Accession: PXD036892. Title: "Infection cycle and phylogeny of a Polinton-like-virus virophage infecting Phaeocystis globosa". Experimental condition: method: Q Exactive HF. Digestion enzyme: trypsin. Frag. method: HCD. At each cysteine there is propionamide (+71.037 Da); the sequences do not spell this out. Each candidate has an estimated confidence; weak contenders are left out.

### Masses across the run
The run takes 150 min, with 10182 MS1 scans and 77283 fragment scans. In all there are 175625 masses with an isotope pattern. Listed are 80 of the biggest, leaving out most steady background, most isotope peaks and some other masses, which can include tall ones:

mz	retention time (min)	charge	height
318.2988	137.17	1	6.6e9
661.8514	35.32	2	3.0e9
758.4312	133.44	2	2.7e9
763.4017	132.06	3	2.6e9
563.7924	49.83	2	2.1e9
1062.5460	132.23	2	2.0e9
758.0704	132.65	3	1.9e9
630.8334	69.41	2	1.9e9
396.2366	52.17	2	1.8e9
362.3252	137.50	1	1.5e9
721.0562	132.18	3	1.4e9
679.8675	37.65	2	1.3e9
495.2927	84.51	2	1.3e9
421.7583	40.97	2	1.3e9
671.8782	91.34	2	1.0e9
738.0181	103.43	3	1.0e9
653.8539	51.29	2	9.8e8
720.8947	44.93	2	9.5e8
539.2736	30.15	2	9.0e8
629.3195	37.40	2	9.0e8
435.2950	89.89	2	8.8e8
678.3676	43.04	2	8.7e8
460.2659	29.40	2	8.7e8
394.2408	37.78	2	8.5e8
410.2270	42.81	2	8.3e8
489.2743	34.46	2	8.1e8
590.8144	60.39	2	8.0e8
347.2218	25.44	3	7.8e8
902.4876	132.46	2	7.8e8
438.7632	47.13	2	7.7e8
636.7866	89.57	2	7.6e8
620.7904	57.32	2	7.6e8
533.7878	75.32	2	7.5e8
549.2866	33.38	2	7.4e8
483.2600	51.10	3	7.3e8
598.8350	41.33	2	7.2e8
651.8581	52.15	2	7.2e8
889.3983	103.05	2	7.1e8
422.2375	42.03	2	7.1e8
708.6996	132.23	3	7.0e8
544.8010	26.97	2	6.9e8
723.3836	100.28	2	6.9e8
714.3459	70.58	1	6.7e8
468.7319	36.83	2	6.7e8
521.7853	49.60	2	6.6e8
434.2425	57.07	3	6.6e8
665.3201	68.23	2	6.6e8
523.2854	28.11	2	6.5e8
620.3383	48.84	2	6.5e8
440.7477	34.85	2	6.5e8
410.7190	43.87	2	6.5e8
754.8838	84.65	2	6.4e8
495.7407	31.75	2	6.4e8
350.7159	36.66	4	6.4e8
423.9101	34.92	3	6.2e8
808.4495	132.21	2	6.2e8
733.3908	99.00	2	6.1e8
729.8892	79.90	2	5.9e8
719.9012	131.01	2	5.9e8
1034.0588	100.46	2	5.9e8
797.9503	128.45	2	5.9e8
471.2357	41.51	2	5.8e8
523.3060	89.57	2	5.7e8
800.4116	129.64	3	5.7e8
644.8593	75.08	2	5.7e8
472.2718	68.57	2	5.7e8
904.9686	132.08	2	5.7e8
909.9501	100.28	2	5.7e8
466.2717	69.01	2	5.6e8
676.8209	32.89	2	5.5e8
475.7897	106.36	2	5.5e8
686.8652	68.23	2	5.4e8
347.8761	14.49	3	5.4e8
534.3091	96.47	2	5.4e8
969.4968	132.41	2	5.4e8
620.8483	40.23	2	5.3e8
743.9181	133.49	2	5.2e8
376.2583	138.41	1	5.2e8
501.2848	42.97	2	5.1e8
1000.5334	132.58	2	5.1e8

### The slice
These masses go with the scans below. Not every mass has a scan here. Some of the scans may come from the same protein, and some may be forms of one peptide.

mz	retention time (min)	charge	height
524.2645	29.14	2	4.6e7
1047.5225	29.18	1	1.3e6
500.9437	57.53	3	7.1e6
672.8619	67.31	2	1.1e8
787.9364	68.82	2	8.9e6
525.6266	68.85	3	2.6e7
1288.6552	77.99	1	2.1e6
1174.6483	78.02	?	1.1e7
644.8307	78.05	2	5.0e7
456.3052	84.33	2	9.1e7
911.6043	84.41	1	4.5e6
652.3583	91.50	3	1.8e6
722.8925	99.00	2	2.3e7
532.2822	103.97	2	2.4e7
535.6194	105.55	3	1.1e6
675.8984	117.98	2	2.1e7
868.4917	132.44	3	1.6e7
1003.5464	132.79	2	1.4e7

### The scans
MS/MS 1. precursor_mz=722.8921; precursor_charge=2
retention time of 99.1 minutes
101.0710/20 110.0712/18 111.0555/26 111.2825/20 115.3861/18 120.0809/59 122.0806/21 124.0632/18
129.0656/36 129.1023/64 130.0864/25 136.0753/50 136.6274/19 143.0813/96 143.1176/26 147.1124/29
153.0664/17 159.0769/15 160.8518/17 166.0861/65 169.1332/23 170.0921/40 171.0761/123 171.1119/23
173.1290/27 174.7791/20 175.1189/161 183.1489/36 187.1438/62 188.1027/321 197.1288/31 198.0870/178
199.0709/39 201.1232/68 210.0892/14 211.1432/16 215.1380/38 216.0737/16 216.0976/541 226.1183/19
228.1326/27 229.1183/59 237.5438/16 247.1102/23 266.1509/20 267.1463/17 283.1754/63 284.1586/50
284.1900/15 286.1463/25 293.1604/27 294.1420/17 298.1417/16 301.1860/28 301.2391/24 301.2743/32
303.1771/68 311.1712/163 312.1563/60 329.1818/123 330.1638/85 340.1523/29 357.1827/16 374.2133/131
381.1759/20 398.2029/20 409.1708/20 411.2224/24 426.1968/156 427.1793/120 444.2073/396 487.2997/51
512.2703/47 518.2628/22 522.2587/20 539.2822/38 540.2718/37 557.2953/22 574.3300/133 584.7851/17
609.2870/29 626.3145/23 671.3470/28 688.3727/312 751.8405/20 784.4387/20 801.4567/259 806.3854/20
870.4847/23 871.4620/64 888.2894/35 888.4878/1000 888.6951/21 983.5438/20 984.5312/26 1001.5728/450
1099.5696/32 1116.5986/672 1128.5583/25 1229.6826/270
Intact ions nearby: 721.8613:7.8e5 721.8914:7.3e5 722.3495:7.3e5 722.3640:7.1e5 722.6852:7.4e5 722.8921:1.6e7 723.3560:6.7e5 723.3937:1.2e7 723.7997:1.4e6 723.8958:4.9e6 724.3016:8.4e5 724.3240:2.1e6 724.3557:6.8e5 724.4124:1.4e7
Assignments: 101.07 is immonium Q, 173.13 is internal IS-CO, 175.12 is y_1, 187.14 is internal TL-CO, 188.10 is a_2, 197.13 is internal TL-H2O, 198.09 is b_2-H2O, 199.07 is b_2-NH3, 201.12 is internal IS, 215.14 is internal TL, 216.10 is b_2, 228.13 is internal IN, 229.12 is internal LD, 301.19 is a_3, 303.18 is y_2, 311.17 is b_3-H2O, 312.16 is b_3-NH3, 329.18 is b_3, 330.16 is internal TLD, 374.21 is y_3, 426.20 is b_4-H2O, 427.18 is b_4-NH3, 444.21 is b_4, 487.30 is y_4, 539.28 is b_5-H2O, 557.30 is b_5, 574.33 is y_5, 626.31 is b_6-H2O, 671.35 is y_6-NH3, 688.37 is y_6, 801.46 is y_7, 870.48 is y_8-H2O, 888.49 is y_8, 1001.57 is y_9, 1099.57 is y_10-NH3, 1116.60 is y_10, 1229.68 is y_11
Leading candidate: NTLDISINSLAQR
Confidence in the match: 99%
Runners-up: none found
Source protein: Enoyl reductase (ER) domain-containing protein (PANT1444_LOCUS11994, A0A7S0EQV0, Phaeocystis antarctica)

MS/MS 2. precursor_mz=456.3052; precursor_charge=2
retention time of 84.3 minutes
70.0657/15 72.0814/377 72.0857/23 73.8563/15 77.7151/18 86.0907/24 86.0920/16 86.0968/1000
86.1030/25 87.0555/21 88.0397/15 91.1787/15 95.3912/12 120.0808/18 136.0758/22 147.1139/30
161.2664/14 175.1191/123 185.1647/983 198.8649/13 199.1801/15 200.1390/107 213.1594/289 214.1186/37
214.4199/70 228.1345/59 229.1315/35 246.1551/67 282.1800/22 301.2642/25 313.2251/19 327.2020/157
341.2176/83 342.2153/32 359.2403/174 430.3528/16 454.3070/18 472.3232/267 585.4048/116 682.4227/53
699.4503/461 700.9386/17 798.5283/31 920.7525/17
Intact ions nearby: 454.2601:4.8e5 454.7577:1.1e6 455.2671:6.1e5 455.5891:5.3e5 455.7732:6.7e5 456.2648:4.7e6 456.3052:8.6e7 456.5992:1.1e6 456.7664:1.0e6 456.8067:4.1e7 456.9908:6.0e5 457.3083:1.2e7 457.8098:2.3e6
Assignments: 72.08 is immonium V, 86.10 is immonium L/I, 87.06 is immonium N, 175.12 is y_1, 185.16 is a_2, 200.14 is internal NL-CO, 213.16 is b_2, 214.12 is internal VN, 228.13 is internal NL, 229.13 is y_2-NH3, 246.16 is y_2, 327.20 is b_3, 341.22 is internal NLL, 342.22 is y_3-NH3, 359.24 is y_3, 472.32 is y_4, 585.40 is y_5, 682.42 is y_6-NH3, 699.45 is y_6, 798.53 is y_7
Leading candidate: LVNLLIAR
Confidence in the match: 99%
Runners-up: none found
Source protein: Small ribosomal subunit protein uS7c (rps7, R9ZVL4, Phaeocystis globosa)

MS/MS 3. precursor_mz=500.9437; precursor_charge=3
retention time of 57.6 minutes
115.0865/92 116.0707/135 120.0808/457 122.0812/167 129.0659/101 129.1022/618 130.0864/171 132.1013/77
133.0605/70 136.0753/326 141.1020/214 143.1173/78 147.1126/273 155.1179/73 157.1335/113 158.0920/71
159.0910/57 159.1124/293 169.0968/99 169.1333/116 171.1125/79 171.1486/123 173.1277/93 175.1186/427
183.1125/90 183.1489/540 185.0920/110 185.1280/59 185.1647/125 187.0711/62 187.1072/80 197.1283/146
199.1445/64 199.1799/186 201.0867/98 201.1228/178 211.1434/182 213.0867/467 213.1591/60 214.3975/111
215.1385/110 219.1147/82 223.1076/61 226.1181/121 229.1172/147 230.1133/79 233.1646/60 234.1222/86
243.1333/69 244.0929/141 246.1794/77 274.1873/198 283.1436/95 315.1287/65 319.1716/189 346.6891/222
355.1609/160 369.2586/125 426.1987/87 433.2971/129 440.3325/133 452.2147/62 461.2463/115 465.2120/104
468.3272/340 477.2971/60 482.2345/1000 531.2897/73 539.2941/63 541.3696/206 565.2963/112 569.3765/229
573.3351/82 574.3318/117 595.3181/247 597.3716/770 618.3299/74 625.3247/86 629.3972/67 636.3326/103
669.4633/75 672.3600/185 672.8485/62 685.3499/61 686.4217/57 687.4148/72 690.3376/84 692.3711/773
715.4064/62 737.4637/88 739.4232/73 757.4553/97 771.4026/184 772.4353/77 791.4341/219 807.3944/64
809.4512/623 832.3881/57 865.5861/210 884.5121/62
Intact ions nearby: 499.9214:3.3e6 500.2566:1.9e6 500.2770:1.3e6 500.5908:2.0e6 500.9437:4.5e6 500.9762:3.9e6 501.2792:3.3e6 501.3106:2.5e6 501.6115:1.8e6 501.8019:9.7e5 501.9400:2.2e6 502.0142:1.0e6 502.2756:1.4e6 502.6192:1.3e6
Assignments: 120.08 is b_2-NH3(2+), 136.08 is immonium Y, 158.09 is y_1-NH3, 175.12 is y_1, 319.17 is y_3, 346.69 is y_6(2+), 369.26 is b_3, 440.33 is a_4, 465.21 is y_4-NH3, 468.33 is b_4, 482.23 is y_4, 569.38 is a_5, 595.32 is y_5, 597.37 is b_5, 692.37 is y_6, 791.43 is b_7-H2O, 807.39 is y_7, 809.45 is b_7
Leading candidate: RVLVEPDPIYGSR
Confidence in the match: 99%
Runners-up: none found
Source protein: Small ribosomal subunit protein uS7c (rps7, R9ZVL4, Phaeocystis globosa)

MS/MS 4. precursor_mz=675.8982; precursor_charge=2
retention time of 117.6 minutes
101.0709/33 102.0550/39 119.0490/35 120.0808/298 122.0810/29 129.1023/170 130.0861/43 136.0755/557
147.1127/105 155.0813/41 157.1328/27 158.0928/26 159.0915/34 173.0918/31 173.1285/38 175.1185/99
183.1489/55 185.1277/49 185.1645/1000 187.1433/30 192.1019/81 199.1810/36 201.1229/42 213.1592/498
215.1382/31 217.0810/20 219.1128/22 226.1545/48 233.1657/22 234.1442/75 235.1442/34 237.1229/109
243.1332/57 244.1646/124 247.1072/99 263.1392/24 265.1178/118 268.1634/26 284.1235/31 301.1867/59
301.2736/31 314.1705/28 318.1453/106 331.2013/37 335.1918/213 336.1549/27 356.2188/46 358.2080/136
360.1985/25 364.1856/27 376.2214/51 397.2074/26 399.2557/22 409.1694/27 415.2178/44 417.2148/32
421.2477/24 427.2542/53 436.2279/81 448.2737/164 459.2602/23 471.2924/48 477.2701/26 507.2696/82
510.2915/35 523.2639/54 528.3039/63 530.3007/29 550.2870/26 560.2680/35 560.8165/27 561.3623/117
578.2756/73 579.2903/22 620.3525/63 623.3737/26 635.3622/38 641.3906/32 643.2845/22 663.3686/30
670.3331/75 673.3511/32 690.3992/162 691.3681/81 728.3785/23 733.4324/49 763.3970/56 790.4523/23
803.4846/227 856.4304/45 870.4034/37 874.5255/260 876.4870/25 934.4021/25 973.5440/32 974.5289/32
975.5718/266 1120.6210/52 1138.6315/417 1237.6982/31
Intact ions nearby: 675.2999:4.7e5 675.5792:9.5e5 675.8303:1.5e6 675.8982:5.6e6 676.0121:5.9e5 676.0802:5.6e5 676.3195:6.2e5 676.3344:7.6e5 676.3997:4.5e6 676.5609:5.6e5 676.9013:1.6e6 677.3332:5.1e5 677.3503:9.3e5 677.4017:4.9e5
Assignments: 102.06 is immonium E, 129.10 is y_1-H2O, 130.09 is y_1-NH3, 136.08 is immonium Y, 147.11 is y_1, 155.08 is internal TA-H2O, 157.13 is internal AL-CO, 173.09 is internal TA, 185.13 is internal AL, 185.16 is a_2, 187.14 is internal IT-CO, 213.16 is b_2, 215.14 is internal IT, 234.14 is y_2, 235.14 is internal VY-CO, 237.12 is internal YT-CO, 243.13 is internal LE, 247.11 is internal YT-H2O, 263.14 is internal VY, 265.12 is internal YT, 314.17 is internal ALE, 318.15 is internal YTA-H2O, 335.19 is y_3, 336.15 is internal YTA, 356.22 is internal LEI, 358.21 is b_3-H2O, 364.19 is internal VYT, 376.22 is b_3, 415.22 is internal TALE, 427.25 is internal ALEI, 448.27 is y_4, 459.26 is b_4-H2O, 477.27 is b_4, 530.30 is b_5-H2O, 560.82 is y_10-H2O(2+), 561.36 is y_5, 690.40 is y_6, 803.48 is y_7, 874.53 is y_8, 975.57 is y_9, 1120.62 is y_10-H2O, 1138.63 is y_10, 1237.70 is y_11
Leading candidate: IVYTALEIITSK
Confidence in the match: 99%
Runners-up: none found
Source protein: Small ribosomal subunit protein uS7c (rps7, R9ZVL4, Phaeocystis globosa)

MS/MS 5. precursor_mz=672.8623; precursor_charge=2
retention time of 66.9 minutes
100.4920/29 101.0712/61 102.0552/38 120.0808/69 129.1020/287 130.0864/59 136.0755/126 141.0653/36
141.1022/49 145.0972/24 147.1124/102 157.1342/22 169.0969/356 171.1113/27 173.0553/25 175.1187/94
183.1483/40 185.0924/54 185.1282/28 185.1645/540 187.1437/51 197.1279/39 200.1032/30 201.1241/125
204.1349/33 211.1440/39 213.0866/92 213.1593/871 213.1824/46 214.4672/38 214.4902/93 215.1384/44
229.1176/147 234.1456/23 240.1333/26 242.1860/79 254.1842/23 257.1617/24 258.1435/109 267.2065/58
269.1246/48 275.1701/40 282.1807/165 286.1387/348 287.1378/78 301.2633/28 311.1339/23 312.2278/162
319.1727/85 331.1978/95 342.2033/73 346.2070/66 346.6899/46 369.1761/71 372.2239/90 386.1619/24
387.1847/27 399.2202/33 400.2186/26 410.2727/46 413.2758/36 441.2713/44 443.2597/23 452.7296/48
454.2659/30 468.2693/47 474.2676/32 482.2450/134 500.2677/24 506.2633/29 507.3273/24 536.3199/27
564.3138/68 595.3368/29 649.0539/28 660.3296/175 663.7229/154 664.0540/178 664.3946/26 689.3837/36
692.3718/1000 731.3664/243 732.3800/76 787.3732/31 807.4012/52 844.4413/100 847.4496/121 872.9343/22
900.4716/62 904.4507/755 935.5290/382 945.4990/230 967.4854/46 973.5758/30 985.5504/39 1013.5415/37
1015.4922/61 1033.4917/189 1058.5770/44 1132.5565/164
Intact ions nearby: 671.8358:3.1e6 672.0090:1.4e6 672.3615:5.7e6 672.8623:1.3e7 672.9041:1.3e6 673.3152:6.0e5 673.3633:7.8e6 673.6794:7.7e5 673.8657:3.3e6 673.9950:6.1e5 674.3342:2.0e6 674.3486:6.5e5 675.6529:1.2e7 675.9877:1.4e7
Compared with scan 3, this peptide measures about 156.10 Da lighter. Recurring here: that scan's y_1, y_3, y_6, y_6(2+) and y_7. Moved by the same mass: that scan's b_3 to 213.16 (b_2 here), b_4 to 312.23 (b_3 here), b_5 to 441.27 (b_4 here).
Assignments: 102.06 is immonium E, 136.08 is immonium Y, 175.12 is y_1, 183.15 is internal PI-CO, 185.09 is internal PD-CO, 185.16 is a_2, 201.12 is internal VE-CO, 211.14 is internal PI, 213.09 is internal PD, 213.16 is b_2, 229.12 is internal VE, 312.23 is b_3, 319.17 is y_3, 342.20 is internal LVE, 346.69 is y_6(2+), 413.28 is a_4, 441.27 is b_4, 452.73 is y_8(2+), 692.37 is y_6, 807.40 is y_7, 904.45 is y_8, 1015.49 is y_9-H2O, 1033.49 is y_9, 1132.56 is y_10
Leading candidate: VLVEPDPIYGSR
Confidence in the match: 99%
Runners-up: none found
Source protein: Small ribosomal subunit protein uS7c (rps7, R9ZVL4, Phaeocystis globosa)

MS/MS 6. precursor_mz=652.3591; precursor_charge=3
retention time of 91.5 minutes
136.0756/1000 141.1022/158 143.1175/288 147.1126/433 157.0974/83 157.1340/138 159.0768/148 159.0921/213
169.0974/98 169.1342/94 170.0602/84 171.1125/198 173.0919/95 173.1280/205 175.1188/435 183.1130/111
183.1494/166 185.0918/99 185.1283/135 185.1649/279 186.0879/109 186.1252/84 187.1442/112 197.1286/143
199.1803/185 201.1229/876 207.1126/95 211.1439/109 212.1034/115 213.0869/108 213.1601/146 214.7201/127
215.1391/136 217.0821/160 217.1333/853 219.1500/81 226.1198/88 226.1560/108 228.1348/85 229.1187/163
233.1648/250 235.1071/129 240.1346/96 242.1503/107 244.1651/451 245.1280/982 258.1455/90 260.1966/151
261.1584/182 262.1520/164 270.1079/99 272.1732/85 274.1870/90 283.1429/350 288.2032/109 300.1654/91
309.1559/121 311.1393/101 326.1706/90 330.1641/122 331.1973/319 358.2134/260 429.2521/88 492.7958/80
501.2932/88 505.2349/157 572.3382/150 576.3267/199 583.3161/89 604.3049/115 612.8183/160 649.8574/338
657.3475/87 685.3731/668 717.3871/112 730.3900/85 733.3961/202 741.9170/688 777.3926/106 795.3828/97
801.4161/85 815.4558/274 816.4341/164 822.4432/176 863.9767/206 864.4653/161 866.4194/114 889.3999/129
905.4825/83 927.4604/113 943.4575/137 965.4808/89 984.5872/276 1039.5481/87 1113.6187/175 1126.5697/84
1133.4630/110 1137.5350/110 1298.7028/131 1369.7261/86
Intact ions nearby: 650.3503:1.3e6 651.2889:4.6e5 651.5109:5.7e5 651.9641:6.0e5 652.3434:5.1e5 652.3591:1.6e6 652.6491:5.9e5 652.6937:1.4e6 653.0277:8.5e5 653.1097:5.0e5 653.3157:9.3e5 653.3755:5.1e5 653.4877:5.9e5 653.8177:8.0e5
Assignments: 147.11 is y_1, 157.10 is y_3-H2O(2+), 201.12 is a_2, 226.16 is y_2-H2O, 229.12 is b_2, 240.13 is internal AVS-H2O, 242.15 is y_5-H2O(2+), 244.17 is y_2, 258.15 is internal AVS, 300.17 is internal GGGK, 326.17 is b_3, 331.20 is y_3, 358.21 is internal LPF, 429.25 is internal PFIA, 492.80 is y_11(2+), 572.34 is y_6, 649.86 is y_14(2+), 685.37 is y_15(2+), 733.40 is y_16-NH3(2+), 741.92 is y_16(2+), 815.46 is y_17(2+), 863.98 is y_18(2+), 984.59 is y_11, 1113.62 is y_12, 1298.70 is y_14, 1369.73 is y_15
Leading candidate: DLPFIAGQEGGGKIAAVSPK
Confidence in the match: 99%
Runners-up: none found
Source protein: Enoyl reductase (ER) domain-containing protein (PANT1444_LOCUS11994, A0A7S0EQV0, Phaeocystis antarctica)

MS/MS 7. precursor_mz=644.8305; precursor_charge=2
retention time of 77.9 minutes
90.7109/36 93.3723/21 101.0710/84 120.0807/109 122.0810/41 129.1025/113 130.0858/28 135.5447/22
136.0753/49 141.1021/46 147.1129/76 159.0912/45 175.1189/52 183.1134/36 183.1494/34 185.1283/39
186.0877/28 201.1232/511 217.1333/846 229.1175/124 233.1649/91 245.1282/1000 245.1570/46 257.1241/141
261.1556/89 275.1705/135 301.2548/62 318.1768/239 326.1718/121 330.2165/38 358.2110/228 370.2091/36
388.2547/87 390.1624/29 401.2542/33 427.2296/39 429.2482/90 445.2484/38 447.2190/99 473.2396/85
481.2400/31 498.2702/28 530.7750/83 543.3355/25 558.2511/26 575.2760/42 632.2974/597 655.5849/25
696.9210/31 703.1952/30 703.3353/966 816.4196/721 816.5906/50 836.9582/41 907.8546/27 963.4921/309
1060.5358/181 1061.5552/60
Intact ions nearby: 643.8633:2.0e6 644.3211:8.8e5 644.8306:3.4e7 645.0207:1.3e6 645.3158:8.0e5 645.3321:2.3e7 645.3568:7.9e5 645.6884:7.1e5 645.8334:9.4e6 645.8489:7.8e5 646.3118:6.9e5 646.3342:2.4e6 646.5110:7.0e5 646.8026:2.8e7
Compared with scan 6, the neutral mass is about 666.41 Da lighter. Recurring here: that scan's b_2, b_3 and y_1. Shifted by that mass, divided by the ion's charge: that scan's y_11 to 318.18 (y_4 here), y_12 to 447.22 (y_5 here), y_14 to 632.30 (y_7 here), y_18(2+) to 530.78 (y_11(2+) here).
Assignments: 101.07 is immonium Q, 120.08 is immonium F, 129.10 is y_1-H2O, 130.09 is y_1-NH3, 147.11 is y_1, 185.13 is internal IA, 186.09 is internal GQ, 201.12 is a_2, 217.13 is internal PF-CO, 229.12 is b_2, 245.13 is internal PF, 257.12 is internal AGQ, 261.16 is y_3, 318.18 is y_4, 326.17 is b_3, 358.21 is internal LPF, 370.21 is internal IAGQ, 429.25 is internal PFIA, 447.22 is y_5, 473.24 is b_4, 530.78 is y_11(2+), 558.25 is y_6-NH3, 575.28 is y_6, 632.30 is y_7, 703.34 is y_8, 816.42 is y_9, 963.49 is y_10, 1060.54 is y_11
Leading candidate: DLPFIAGQEGGGK
Confidence in the match: 99%
Runners-up: none found
Source protein: Enoyl reductase (ER) domain-containing protein (PANT1444_LOCUS11994, A0A7S0EQV0, Phaeocystis antarctica)

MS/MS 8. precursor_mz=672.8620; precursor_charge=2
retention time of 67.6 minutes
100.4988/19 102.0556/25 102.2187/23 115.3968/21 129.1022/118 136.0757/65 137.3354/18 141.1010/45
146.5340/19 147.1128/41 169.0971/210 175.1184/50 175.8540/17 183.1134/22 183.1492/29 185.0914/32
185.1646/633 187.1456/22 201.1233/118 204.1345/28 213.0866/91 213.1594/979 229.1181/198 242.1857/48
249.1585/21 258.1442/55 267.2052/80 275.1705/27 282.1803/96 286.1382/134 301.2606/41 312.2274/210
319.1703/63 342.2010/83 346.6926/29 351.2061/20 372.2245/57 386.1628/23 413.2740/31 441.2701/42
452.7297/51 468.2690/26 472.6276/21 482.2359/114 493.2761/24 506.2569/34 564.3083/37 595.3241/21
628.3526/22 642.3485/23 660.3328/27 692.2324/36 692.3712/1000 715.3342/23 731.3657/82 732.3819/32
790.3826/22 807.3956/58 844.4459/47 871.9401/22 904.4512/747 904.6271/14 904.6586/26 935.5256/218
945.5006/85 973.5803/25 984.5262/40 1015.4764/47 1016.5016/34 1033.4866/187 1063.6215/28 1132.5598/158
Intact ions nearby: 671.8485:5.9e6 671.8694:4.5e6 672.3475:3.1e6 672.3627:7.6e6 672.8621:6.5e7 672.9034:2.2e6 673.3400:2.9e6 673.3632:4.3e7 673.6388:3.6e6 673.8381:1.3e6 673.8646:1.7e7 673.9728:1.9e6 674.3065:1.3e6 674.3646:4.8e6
Same precursor as scan 5. Shared peaks include that scan's y_3, y_6, y_6(2+), y_7, y_8, y_8(2+), y_9 and y_10.
Assignments: 102.06 is immonium E, 136.08 is immonium Y, 175.12 is y_1, 185.09 is internal PD-CO, 185.16 is a_2, 201.12 is internal VE-CO, 213.09 is internal PD, 213.16 is b_2, 229.12 is internal VE, 312.23 is b_3, 319.17 is y_3, 342.20 is internal LVE, 346.69 is y_6(2+), 413.27 is a_4, 441.27 is b_4, 452.73 is y_8(2+), 482.24 is y_4, 595.32 is y_5, 692.37 is y_6, 807.40 is y_7, 904.45 is y_8, 1015.48 is y_9-H2O, 1033.49 is y_9, 1132.56 is y_10
Leading candidate: VLVEPDPIYGSR
Confidence in the match: 99%
Runners-up: none found
Source protein: Small ribosomal subunit protein uS7c (rps7, R9ZVL4, Phaeocystis globosa)

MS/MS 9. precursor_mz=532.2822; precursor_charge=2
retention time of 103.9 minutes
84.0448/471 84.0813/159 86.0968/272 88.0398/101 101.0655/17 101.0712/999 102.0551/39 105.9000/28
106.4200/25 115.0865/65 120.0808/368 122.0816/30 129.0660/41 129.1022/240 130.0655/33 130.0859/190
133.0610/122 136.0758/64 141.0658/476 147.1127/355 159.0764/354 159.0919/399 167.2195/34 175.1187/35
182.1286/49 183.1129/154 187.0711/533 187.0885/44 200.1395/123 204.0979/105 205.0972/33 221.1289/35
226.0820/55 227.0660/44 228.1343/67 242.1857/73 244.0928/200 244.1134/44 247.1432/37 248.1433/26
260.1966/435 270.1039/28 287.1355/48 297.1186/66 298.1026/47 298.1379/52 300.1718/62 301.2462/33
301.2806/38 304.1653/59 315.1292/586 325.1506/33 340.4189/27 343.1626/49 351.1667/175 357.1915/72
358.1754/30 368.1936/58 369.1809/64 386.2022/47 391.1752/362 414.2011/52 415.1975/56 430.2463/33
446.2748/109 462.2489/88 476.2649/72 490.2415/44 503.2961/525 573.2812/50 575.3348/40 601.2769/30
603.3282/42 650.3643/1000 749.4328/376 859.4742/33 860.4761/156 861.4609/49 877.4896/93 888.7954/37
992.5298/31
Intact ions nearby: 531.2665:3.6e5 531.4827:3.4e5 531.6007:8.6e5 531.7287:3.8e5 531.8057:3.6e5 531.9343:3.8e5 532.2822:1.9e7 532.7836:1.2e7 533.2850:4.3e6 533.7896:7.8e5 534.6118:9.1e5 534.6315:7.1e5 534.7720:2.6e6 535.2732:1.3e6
Assignments: 84.04 is immonium Q-NH3, 84.08 is immonium K-NH3, 86.10 is immonium L/I, 88.04 is immonium D, 101.07 is immonium Q, 120.08 is immonium F, 129.10 is y_1-H2O, 130.09 is y_1-NH3, 147.11 is y_1, 159.08 is a_2, 159.09 is immonium W, 187.07 is b_2, 200.14 is internal QV-CO, 205.10 is internal FG, 228.13 is internal QV, 242.19 is y_2-H2O, 244.09 is internal DQ, 247.14 is internal VF, 260.20 is y_2, 287.14 is a_3, 297.12 is b_3-H2O, 298.10 is b_3-NH3, 300.17 is internal WL, 304.17 is internal VFG, 315.13 is b_3, 343.16 is internal DQV, 357.19 is internal GWL, 386.20 is a_4, 391.18 is internal FGW, 414.20 is b_4, 446.27 is y_3, 490.24 is internal VFGW, 503.30 is y_4, 650.36 is y_5, 749.43 is y_6, 877.49 is y_7
Leading candidate: ADQVFGWLK
Confidence in the match: 99%
Runners-up: none found
Source protein: Enoyl reductase (ER) domain-containing protein (PANT1444_LOCUS11994, A0A7S0EQV0, Phaeocystis antarctica)

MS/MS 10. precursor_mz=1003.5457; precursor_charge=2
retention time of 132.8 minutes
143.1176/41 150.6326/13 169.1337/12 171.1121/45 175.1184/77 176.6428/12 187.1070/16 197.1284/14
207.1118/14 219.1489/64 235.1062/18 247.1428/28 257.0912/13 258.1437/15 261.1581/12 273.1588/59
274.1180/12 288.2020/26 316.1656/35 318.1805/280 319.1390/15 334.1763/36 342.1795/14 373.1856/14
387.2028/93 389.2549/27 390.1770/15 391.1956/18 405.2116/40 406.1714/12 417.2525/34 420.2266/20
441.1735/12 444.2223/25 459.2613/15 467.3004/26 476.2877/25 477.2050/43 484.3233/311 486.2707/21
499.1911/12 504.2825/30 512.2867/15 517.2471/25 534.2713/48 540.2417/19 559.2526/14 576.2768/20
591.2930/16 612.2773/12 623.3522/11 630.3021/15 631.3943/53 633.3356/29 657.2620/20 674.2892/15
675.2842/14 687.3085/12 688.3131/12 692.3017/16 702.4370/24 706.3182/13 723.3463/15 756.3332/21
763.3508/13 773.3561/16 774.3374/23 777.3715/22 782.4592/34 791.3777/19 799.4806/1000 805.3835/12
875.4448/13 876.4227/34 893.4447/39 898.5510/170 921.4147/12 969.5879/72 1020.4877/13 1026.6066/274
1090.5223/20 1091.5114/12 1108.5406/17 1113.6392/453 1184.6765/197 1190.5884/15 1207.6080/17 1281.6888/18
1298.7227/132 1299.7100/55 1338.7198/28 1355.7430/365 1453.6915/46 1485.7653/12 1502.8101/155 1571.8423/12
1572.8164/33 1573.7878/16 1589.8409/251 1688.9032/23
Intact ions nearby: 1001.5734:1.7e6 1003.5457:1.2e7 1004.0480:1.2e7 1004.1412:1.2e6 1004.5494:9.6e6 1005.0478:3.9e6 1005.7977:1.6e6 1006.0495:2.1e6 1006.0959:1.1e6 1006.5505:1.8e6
Assignments: 143.12 is a_2, 169.13 is internal VP-CO, 171.11 is b_2, 175.12 is y_1, 187.11 is internal VS, 197.13 is internal VP, 207.11 is internal SF-CO, 219.15 is internal FV-CO, 235.11 is internal SF, 247.14 is internal FV, 261.16 is internal IF, 288.20 is y_2, 316.17 is internal PAF, 318.18 is b_3, 319.14 is internal FGN, 334.18 is internal FVS, 389.25 is a_4, 390.18 is internal FGNA, 391.20 is internal VSFG, 406.17 is internal SFGN, 417.25 is b_4, 467.30 is y_4-NH3, 476.29 is a_5, 484.32 is y_4, 486.27 is b_5-H2O, 504.28 is b_5, 512.29 is internal PAFPV, 631.39 is y_5, 633.34 is b_6-H2O, 782.46 is y_7-NH3, 799.48 is y_7, 805.38 is b_8-NH3, 875.44 is b_9-H2O, 876.42 is b_9-NH3, 893.44 is b_9, 898.55 is y_8, 969.59 is y_9, 1020.49 is b_11-NH3, 1026.61 is y_10, 1090.52 is b_12-H2O, 1091.51 is b_12-NH3, 1108.54 is b_12, 1113.64 is y_11, 1184.68 is y_12, 1190.59 is b_13-NH3, 1207.61 is b_13, 1281.69 is y_13-NH3, 1298.72 is y_13, 1338.72 is y_14-NH3, 1355.74 is y_14, 1502.81 is y_15, 1571.84 is y_16-H2O, 1572.82 is y_16-NH3, 1589.84 is y_16, 1688.90 is y_17
Leading candidate: GIFVSFGNASGAVPAFPVLR
Confidence in the match: 99%
Runners-up: none found
Source protein: Enoyl reductase (ER) domain-containing protein (PANT1444_LOCUS11994, A0A7S0EQV0, Phaeocystis antarctica)

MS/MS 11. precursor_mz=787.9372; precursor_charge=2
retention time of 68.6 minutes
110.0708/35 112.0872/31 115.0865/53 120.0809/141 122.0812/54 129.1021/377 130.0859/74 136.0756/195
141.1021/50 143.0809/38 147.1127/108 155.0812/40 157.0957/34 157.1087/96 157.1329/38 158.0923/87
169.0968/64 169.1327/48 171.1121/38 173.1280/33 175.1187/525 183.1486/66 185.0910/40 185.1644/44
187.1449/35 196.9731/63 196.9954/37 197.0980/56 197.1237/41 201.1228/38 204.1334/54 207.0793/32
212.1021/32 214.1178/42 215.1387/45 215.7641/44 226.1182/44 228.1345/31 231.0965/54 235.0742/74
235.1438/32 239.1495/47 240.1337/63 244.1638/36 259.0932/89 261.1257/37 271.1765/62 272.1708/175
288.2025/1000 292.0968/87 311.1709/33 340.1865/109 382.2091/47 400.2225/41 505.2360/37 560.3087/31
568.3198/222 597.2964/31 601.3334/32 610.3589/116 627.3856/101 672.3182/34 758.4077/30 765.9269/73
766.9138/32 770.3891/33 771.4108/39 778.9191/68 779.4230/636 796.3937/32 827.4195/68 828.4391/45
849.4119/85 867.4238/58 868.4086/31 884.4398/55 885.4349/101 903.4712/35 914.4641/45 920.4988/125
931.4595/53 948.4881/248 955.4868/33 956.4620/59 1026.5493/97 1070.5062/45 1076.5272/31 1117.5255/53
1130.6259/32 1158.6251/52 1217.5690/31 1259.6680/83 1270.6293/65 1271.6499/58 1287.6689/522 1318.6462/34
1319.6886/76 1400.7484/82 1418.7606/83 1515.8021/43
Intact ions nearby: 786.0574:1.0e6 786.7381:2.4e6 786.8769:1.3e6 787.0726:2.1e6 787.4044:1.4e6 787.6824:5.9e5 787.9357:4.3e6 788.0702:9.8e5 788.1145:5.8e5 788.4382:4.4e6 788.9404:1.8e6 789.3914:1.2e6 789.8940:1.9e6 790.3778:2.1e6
Assignments: 112.09 is immonium R-NH3, 129.10 is internal VG-CO, 136.08 is immonium Y, 157.10 is internal VG, 157.11 is y_1-H2O, 158.09 is y_1-NH3, 175.12 is y_1, 214.12 is internal VGG, 228.13 is internal QV, 239.15 is b_2-NH3, 271.18 is y_2-NH3, 288.20 is y_2, 340.19 is internal PIE, 400.22 is y_3-NH3, 610.36 is y_5-NH3, 627.39 is y_5, 779.42 is precursor-NH3(2+), 849.41 is b_8, 920.50 is a_9, 931.46 is b_9-NH3, 948.49 is b_9, 1130.63 is a_11, 1158.63 is b_11, 1259.67 is a_12, 1270.63 is b_12-NH3, 1287.67 is b_12, 1319.69 is y_12, 1400.75 is b_13, 1418.76 is y_13
Leading candidate: RVGGSTYQVPIEIR
Confidence in the match: 99%
Runners-up: none found
Source protein: Small ribosomal subunit protein uS7c (rps7, R9ZVL4, Phaeocystis globosa)

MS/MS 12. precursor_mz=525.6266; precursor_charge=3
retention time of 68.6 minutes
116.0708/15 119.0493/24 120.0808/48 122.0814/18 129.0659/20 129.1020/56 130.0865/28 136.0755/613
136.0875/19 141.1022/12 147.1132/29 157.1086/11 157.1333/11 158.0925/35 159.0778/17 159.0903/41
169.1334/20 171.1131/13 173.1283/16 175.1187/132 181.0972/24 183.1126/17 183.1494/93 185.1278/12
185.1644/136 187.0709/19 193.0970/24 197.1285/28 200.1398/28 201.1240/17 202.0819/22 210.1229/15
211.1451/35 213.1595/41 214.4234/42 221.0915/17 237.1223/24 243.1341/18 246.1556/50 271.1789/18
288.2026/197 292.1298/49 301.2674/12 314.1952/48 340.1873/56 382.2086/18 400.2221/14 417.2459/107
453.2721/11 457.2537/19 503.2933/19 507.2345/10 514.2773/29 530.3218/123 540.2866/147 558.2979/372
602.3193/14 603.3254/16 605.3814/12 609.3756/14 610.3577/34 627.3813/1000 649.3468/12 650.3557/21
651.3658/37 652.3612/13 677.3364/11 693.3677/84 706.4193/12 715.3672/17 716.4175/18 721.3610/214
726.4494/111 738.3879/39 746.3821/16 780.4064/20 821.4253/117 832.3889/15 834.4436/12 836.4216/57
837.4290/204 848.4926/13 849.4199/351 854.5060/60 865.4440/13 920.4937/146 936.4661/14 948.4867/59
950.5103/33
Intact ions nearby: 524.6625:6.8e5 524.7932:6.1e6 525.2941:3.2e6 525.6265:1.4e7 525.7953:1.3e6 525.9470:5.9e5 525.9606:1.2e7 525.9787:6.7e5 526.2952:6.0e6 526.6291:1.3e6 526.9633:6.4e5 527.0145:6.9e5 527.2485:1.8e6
Same neutral mass as scan 11, in a different charge state and at about the same time. The peaks in common include that scan's b_8, b_9, y_1, y_2 and y_5.
Assignments: 120.08 is b_2-NH3(2+), 136.08 is immonium Y, 157.11 is y_1-H2O, 158.09 is y_1-NH3, 169.13 is internal VP-CO, 175.12 is y_1, 183.15 is internal PI-CO, 197.13 is internal VP, 202.08 is internal GGS, 211.15 is internal PI, 243.13 is internal IE, 271.18 is y_2-NH3, 288.20 is y_2, 292.13 is internal YQ, 314.20 is y_5(2+), 340.19 is internal PIE, 400.22 is y_3-NH3, 417.25 is y_3, 453.27 is internal PIEI, 457.25 is b_5, 540.29 is b_6-H2O, 558.30 is b_6, 603.33 is y_10(2+), 609.38 is y_5-H2O, 610.36 is y_5-NH3, 627.38 is y_5, 693.37 is a_7, 721.36 is b_7, 726.45 is y_6, 821.43 is a_8, 832.39 is b_8-NH3, 849.42 is b_8, 854.51 is y_7, 920.49 is a_9, 948.49 is b_9
Leading candidate: RVGGSTYQVPIEIR
Confidence in the match: 99%
Runners-up: none found
Source protein: Small ribosomal subunit protein uS7c (rps7, R9ZVL4, Phaeocystis globosa)

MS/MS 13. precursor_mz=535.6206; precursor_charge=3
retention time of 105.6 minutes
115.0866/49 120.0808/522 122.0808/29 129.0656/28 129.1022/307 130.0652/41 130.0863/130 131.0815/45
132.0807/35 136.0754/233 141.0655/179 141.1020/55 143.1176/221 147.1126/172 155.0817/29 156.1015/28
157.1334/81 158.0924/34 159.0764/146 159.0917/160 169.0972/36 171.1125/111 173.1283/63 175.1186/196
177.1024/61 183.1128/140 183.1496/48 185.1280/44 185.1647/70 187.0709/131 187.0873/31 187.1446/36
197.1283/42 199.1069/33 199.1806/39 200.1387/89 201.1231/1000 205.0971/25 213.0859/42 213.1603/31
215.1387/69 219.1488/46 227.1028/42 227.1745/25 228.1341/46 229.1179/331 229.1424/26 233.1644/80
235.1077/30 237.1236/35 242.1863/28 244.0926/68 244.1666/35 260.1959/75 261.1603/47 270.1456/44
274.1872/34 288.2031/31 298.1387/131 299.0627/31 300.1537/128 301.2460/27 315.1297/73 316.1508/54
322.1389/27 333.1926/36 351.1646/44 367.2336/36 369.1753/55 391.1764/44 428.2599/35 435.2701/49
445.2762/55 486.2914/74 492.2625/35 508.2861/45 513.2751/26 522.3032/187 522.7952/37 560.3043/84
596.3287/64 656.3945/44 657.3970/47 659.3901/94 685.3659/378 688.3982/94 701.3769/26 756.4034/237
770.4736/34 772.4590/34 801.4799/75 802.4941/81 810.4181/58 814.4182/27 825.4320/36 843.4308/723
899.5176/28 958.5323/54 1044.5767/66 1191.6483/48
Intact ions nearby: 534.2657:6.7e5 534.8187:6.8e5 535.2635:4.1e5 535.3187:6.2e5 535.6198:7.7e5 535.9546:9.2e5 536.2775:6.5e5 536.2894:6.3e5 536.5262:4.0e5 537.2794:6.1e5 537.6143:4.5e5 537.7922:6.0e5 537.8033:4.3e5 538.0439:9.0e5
Compared with scan 9, this peptide measures about 541.29 Da heavier. The peaks in common include scan 9's b_2, b_3, y_1 and y_2. Moved by the same mass: that scan's y_4 to 1044.58 (y_9 here), y_5 to 1191.65 (y_10 here).
Assignments: 120.08 is immonium F, 129.10 is y_1-H2O, 130.09 is y_1-NH3, 147.11 is y_1, 159.08 is a_2, 159.09 is immonium W, 187.07 is b_2, 242.19 is y_2-H2O, 260.20 is y_2, 315.13 is b_3, 391.18 is internal FGW, 445.28 is y_4, 522.80 is y_9(2+), 560.30 is y_5, 596.33 is y_10(2+), 688.40 is y_6, 701.38 is y_12-NH3(2+), 801.48 is y_7, 1044.58 is y_9, 1191.65 is y_10
Leading candidate: ADQVFGWLKDGQLK
Confidence in the match: 99%
Runners-up: none found
Source protein: Enoyl reductase (ER) domain-containing protein (PANT1444_LOCUS11994, A0A7S0EQV0, Phaeocystis antarctica)
Likely also present: DLSAYSFLR, charge 2, m/z 536.28; its peaks: 175.12 is y_1, 229.12 is b_2, 288.20 is y_2, 316.15 is b_3, 435.27 is y_3, 522.30 is y_4, 685.37 is y_5, 756.40 is y_6, 843.43 is y_7

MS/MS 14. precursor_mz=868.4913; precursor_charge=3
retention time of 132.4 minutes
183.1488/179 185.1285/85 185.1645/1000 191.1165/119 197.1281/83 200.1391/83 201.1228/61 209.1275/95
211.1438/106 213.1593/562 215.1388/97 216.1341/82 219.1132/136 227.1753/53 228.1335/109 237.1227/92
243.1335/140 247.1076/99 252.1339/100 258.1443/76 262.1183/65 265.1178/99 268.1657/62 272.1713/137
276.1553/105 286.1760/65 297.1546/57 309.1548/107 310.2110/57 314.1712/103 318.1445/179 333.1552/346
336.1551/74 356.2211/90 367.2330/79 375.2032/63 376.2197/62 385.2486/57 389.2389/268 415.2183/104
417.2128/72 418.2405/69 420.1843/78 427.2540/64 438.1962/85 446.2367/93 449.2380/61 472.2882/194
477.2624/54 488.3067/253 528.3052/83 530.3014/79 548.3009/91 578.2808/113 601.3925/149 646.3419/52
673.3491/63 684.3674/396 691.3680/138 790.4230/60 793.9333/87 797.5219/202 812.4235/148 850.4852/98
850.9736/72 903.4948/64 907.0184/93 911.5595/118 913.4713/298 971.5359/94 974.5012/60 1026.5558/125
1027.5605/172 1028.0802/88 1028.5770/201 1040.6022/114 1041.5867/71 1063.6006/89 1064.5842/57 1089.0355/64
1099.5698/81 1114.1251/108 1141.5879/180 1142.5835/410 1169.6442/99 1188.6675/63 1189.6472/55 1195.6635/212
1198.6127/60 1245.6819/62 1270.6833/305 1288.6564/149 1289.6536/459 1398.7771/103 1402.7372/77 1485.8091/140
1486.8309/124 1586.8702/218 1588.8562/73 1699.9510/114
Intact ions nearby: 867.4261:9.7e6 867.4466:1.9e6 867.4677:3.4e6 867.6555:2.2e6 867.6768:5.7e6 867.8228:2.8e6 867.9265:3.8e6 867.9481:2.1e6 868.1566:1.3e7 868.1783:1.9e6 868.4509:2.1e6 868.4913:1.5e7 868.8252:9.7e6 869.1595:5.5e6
Assignments: 185.16 is a_2, 213.16 is b_2, 258.14 is y_2-H2O, 268.17 is internal TAL-H2O, 276.16 is y_2, 286.18 is internal TAL, 310.21 is internal PVL, 314.17 is internal ALE, 318.14 is internal YTA-H2O, 336.16 is internal YTA, 376.22 is b_3, 389.24 is y_3, 415.22 is internal TALE, 427.25 is internal ALEI, 449.24 is internal YTAL, 477.26 is b_4, 488.31 is y_4, 530.30 is b_5-H2O, 548.30 is b_5, 601.39 is y_5, 790.42 is b_7, 793.93 is y_14(2+), 797.52 is y_7, 850.49 is y_15(2+), 903.49 is b_16(2+), 907.02 is y_16(2+), 911.56 is y_8, 971.54 is y_17(2+), 1028.08 is y_18(2+), 1028.58 is y_18(2+) iso1, 1040.60 is y_9, 1063.60 is y_19(2+), 1114.13 is y_20(2+), 1169.64 is y_10, 1195.66 is y_21(2+), 1270.68 is y_11, 1398.78 is y_12, 1485.81 is y_13, 1586.87 is y_14, 1699.95 is y_15
Leading candidate: IVYTALEIITSKTEENPVLVLEK isolated at M+1
Confidence in the match: 99%
Runners-up: none found
Source protein: Small ribosomal subunit protein uS7c (rps7, R9ZVL4, Phaeocystis globosa)

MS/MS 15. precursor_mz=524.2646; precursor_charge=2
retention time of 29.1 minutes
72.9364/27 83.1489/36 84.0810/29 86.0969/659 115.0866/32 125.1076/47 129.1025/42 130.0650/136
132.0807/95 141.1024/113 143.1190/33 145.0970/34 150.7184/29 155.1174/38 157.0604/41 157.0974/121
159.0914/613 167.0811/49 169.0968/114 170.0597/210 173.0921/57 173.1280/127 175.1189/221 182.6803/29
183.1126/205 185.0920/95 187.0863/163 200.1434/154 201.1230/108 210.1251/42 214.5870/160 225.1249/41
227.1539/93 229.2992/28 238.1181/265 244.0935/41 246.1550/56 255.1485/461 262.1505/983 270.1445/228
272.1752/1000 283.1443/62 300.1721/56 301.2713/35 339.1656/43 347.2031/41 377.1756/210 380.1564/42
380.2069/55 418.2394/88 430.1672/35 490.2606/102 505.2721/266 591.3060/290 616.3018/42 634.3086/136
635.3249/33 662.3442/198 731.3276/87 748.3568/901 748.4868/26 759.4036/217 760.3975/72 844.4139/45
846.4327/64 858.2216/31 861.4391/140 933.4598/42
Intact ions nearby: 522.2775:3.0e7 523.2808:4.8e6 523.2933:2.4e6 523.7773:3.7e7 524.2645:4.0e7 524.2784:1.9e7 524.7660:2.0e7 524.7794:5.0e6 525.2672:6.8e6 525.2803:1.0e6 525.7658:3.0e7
Assignments: 86.10 is immonium L/I, 145.10 is internal AT-CO, 159.09 is immonium W, 173.09 is internal AT, 175.12 is y_1, 244.09 is internal NE, 246.16 is y_2, 272.18 is a_2, 300.17 is b_2, 347.20 is y_3, 418.24 is y_4, 505.27 is y_5, 616.30 is y_6-H2O, 634.31 is y_6, 731.33 is y_7-NH3, 748.36 is y_7, 844.41 is y_8-NH3, 861.44 is y_8
Leading candidate: WINESATAR
Confidence in the match: 99%
Runners-up: none found
Source protein: Small ribosomal subunit protein uS7c (rps7, R9ZVL4, Phaeocystis globosa)

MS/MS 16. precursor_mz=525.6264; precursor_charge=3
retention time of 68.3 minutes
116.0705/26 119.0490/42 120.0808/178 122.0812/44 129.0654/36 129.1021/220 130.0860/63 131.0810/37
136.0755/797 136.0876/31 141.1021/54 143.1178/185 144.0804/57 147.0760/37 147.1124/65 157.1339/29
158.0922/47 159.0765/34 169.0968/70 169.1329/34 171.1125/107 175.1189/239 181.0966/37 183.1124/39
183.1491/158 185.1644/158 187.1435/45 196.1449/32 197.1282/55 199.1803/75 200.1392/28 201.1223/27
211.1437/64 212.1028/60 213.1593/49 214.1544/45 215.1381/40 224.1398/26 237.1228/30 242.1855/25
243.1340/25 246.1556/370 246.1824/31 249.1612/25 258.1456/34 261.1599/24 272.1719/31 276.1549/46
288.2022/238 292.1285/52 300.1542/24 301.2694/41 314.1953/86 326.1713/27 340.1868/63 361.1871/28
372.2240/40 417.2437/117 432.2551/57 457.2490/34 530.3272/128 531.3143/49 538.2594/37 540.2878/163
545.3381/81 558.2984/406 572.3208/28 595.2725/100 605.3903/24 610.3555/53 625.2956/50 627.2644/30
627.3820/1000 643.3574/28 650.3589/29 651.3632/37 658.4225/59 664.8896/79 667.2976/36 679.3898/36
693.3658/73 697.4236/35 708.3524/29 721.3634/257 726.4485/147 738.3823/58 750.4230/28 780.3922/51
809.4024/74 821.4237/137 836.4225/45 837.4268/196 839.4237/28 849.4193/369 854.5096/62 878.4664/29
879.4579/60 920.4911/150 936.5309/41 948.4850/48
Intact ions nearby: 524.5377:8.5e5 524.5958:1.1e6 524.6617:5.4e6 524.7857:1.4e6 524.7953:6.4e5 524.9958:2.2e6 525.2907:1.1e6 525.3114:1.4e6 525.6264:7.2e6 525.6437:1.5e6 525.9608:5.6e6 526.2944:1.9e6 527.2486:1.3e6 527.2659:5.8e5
Same precursor as scan 12 and at about the same time. Recurring here: that scan's b_9, y_1, y_2, y_3, y_5, y_5(2+), y_6 and y_7.
Assignments: 120.08 is b_2-NH3(2+), 136.08 is immonium Y, 158.09 is y_1-NH3, 169.13 is internal VP-CO, 175.12 is y_1, 183.15 is internal PI-CO, 197.13 is internal VP, 211.14 is internal PI, 215.14 is internal IE-CO, 243.13 is internal IE, 288.20 is y_2, 292.13 is internal YQ, 314.20 is y_5(2+), 340.19 is internal PIE, 361.19 is b_7(2+), 417.24 is y_3, 457.25 is b_5, 530.33 is y_4, 540.29 is b_6-H2O, 558.30 is b_6, 610.36 is y_5-NH3, 627.38 is y_5, 693.37 is a_7, 721.36 is b_7, 726.45 is y_6, 821.42 is a_8, 849.42 is b_8, 854.51 is y_7, 920.49 is a_9, 948.49 is b_9
Leading candidate: RVGGSTYQVPIEIR
Confidence in the match: 99%
Runners-up: none found
Source protein: Small ribosomal subunit protein uS7c (rps7, R9ZVL4, Phaeocystis globosa)

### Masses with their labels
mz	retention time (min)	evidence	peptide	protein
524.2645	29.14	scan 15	WINESATAR	rps7
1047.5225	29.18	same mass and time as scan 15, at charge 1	WINESATAR	rps7
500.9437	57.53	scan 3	RVLVEPDPIYGSR	rps7
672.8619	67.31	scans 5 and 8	VLVEPDPIYGSR	rps7
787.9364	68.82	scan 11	RVGGSTYQVPIEIR	rps7
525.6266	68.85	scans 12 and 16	RVGGSTYQVPIEIR	rps7
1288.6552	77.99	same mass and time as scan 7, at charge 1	DLPFIAGQEGGGK	Enoyl reductase (ER) domain-containing protein (A0A7S0EQV0)
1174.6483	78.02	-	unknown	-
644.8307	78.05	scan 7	DLPFIAGQEGGGK	Enoyl reductase (ER) domain-containing protein (A0A7S0EQV0)
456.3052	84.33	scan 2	LVNLLIAR	rps7
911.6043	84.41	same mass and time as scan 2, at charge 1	LVNLLIAR	rps7
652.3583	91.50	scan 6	DLPFIAGQEGGGKIAAVSPK	Enoyl reductase (ER) domain-containing protein (A0A7S0EQV0)
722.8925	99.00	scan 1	NTLDISINSLAQR	Enoyl reductase (ER) domain-containing protein (A0A7S0EQV0)
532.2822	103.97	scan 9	ADQVFGWLK	Enoyl reductase (ER) domain-containing protein (A0A7S0EQV0)
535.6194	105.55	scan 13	ADQVFGWLKDGQLK	Enoyl reductase (ER) domain-containing protein (A0A7S0EQV0)
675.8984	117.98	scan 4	IVYTALEIITSK	rps7
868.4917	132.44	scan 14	IVYTALEIITSKTEENPVLVLEK isolated at M+1	rps7
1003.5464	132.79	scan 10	GIFVSFGNASGAVPAFPVLR	Enoyl reductase (ER) domain-containing protein (A0A7S0EQV0)

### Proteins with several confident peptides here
- Scans 1, 6, 7, 9, 10 and 13: 6 peptides of Enoyl reductase (ER) domain-containing protein (PANT1444_LOCUS11994, A0A7S0EQV0, Phaeocystis antarctica). These scans cover residues 17-36, 193-225 and 252-265 of its 297 residues.
- Scans 2, 3, 4, 5, 8, 11, 12, 14, 15 and 16: 7 peptides of Small ribosomal subunit protein uS7c (rps7, R9ZVL4, Phaeocystis globosa). These scans cover residues 9-29, 42-64, 79-92 and 103-111 of its 156 residues.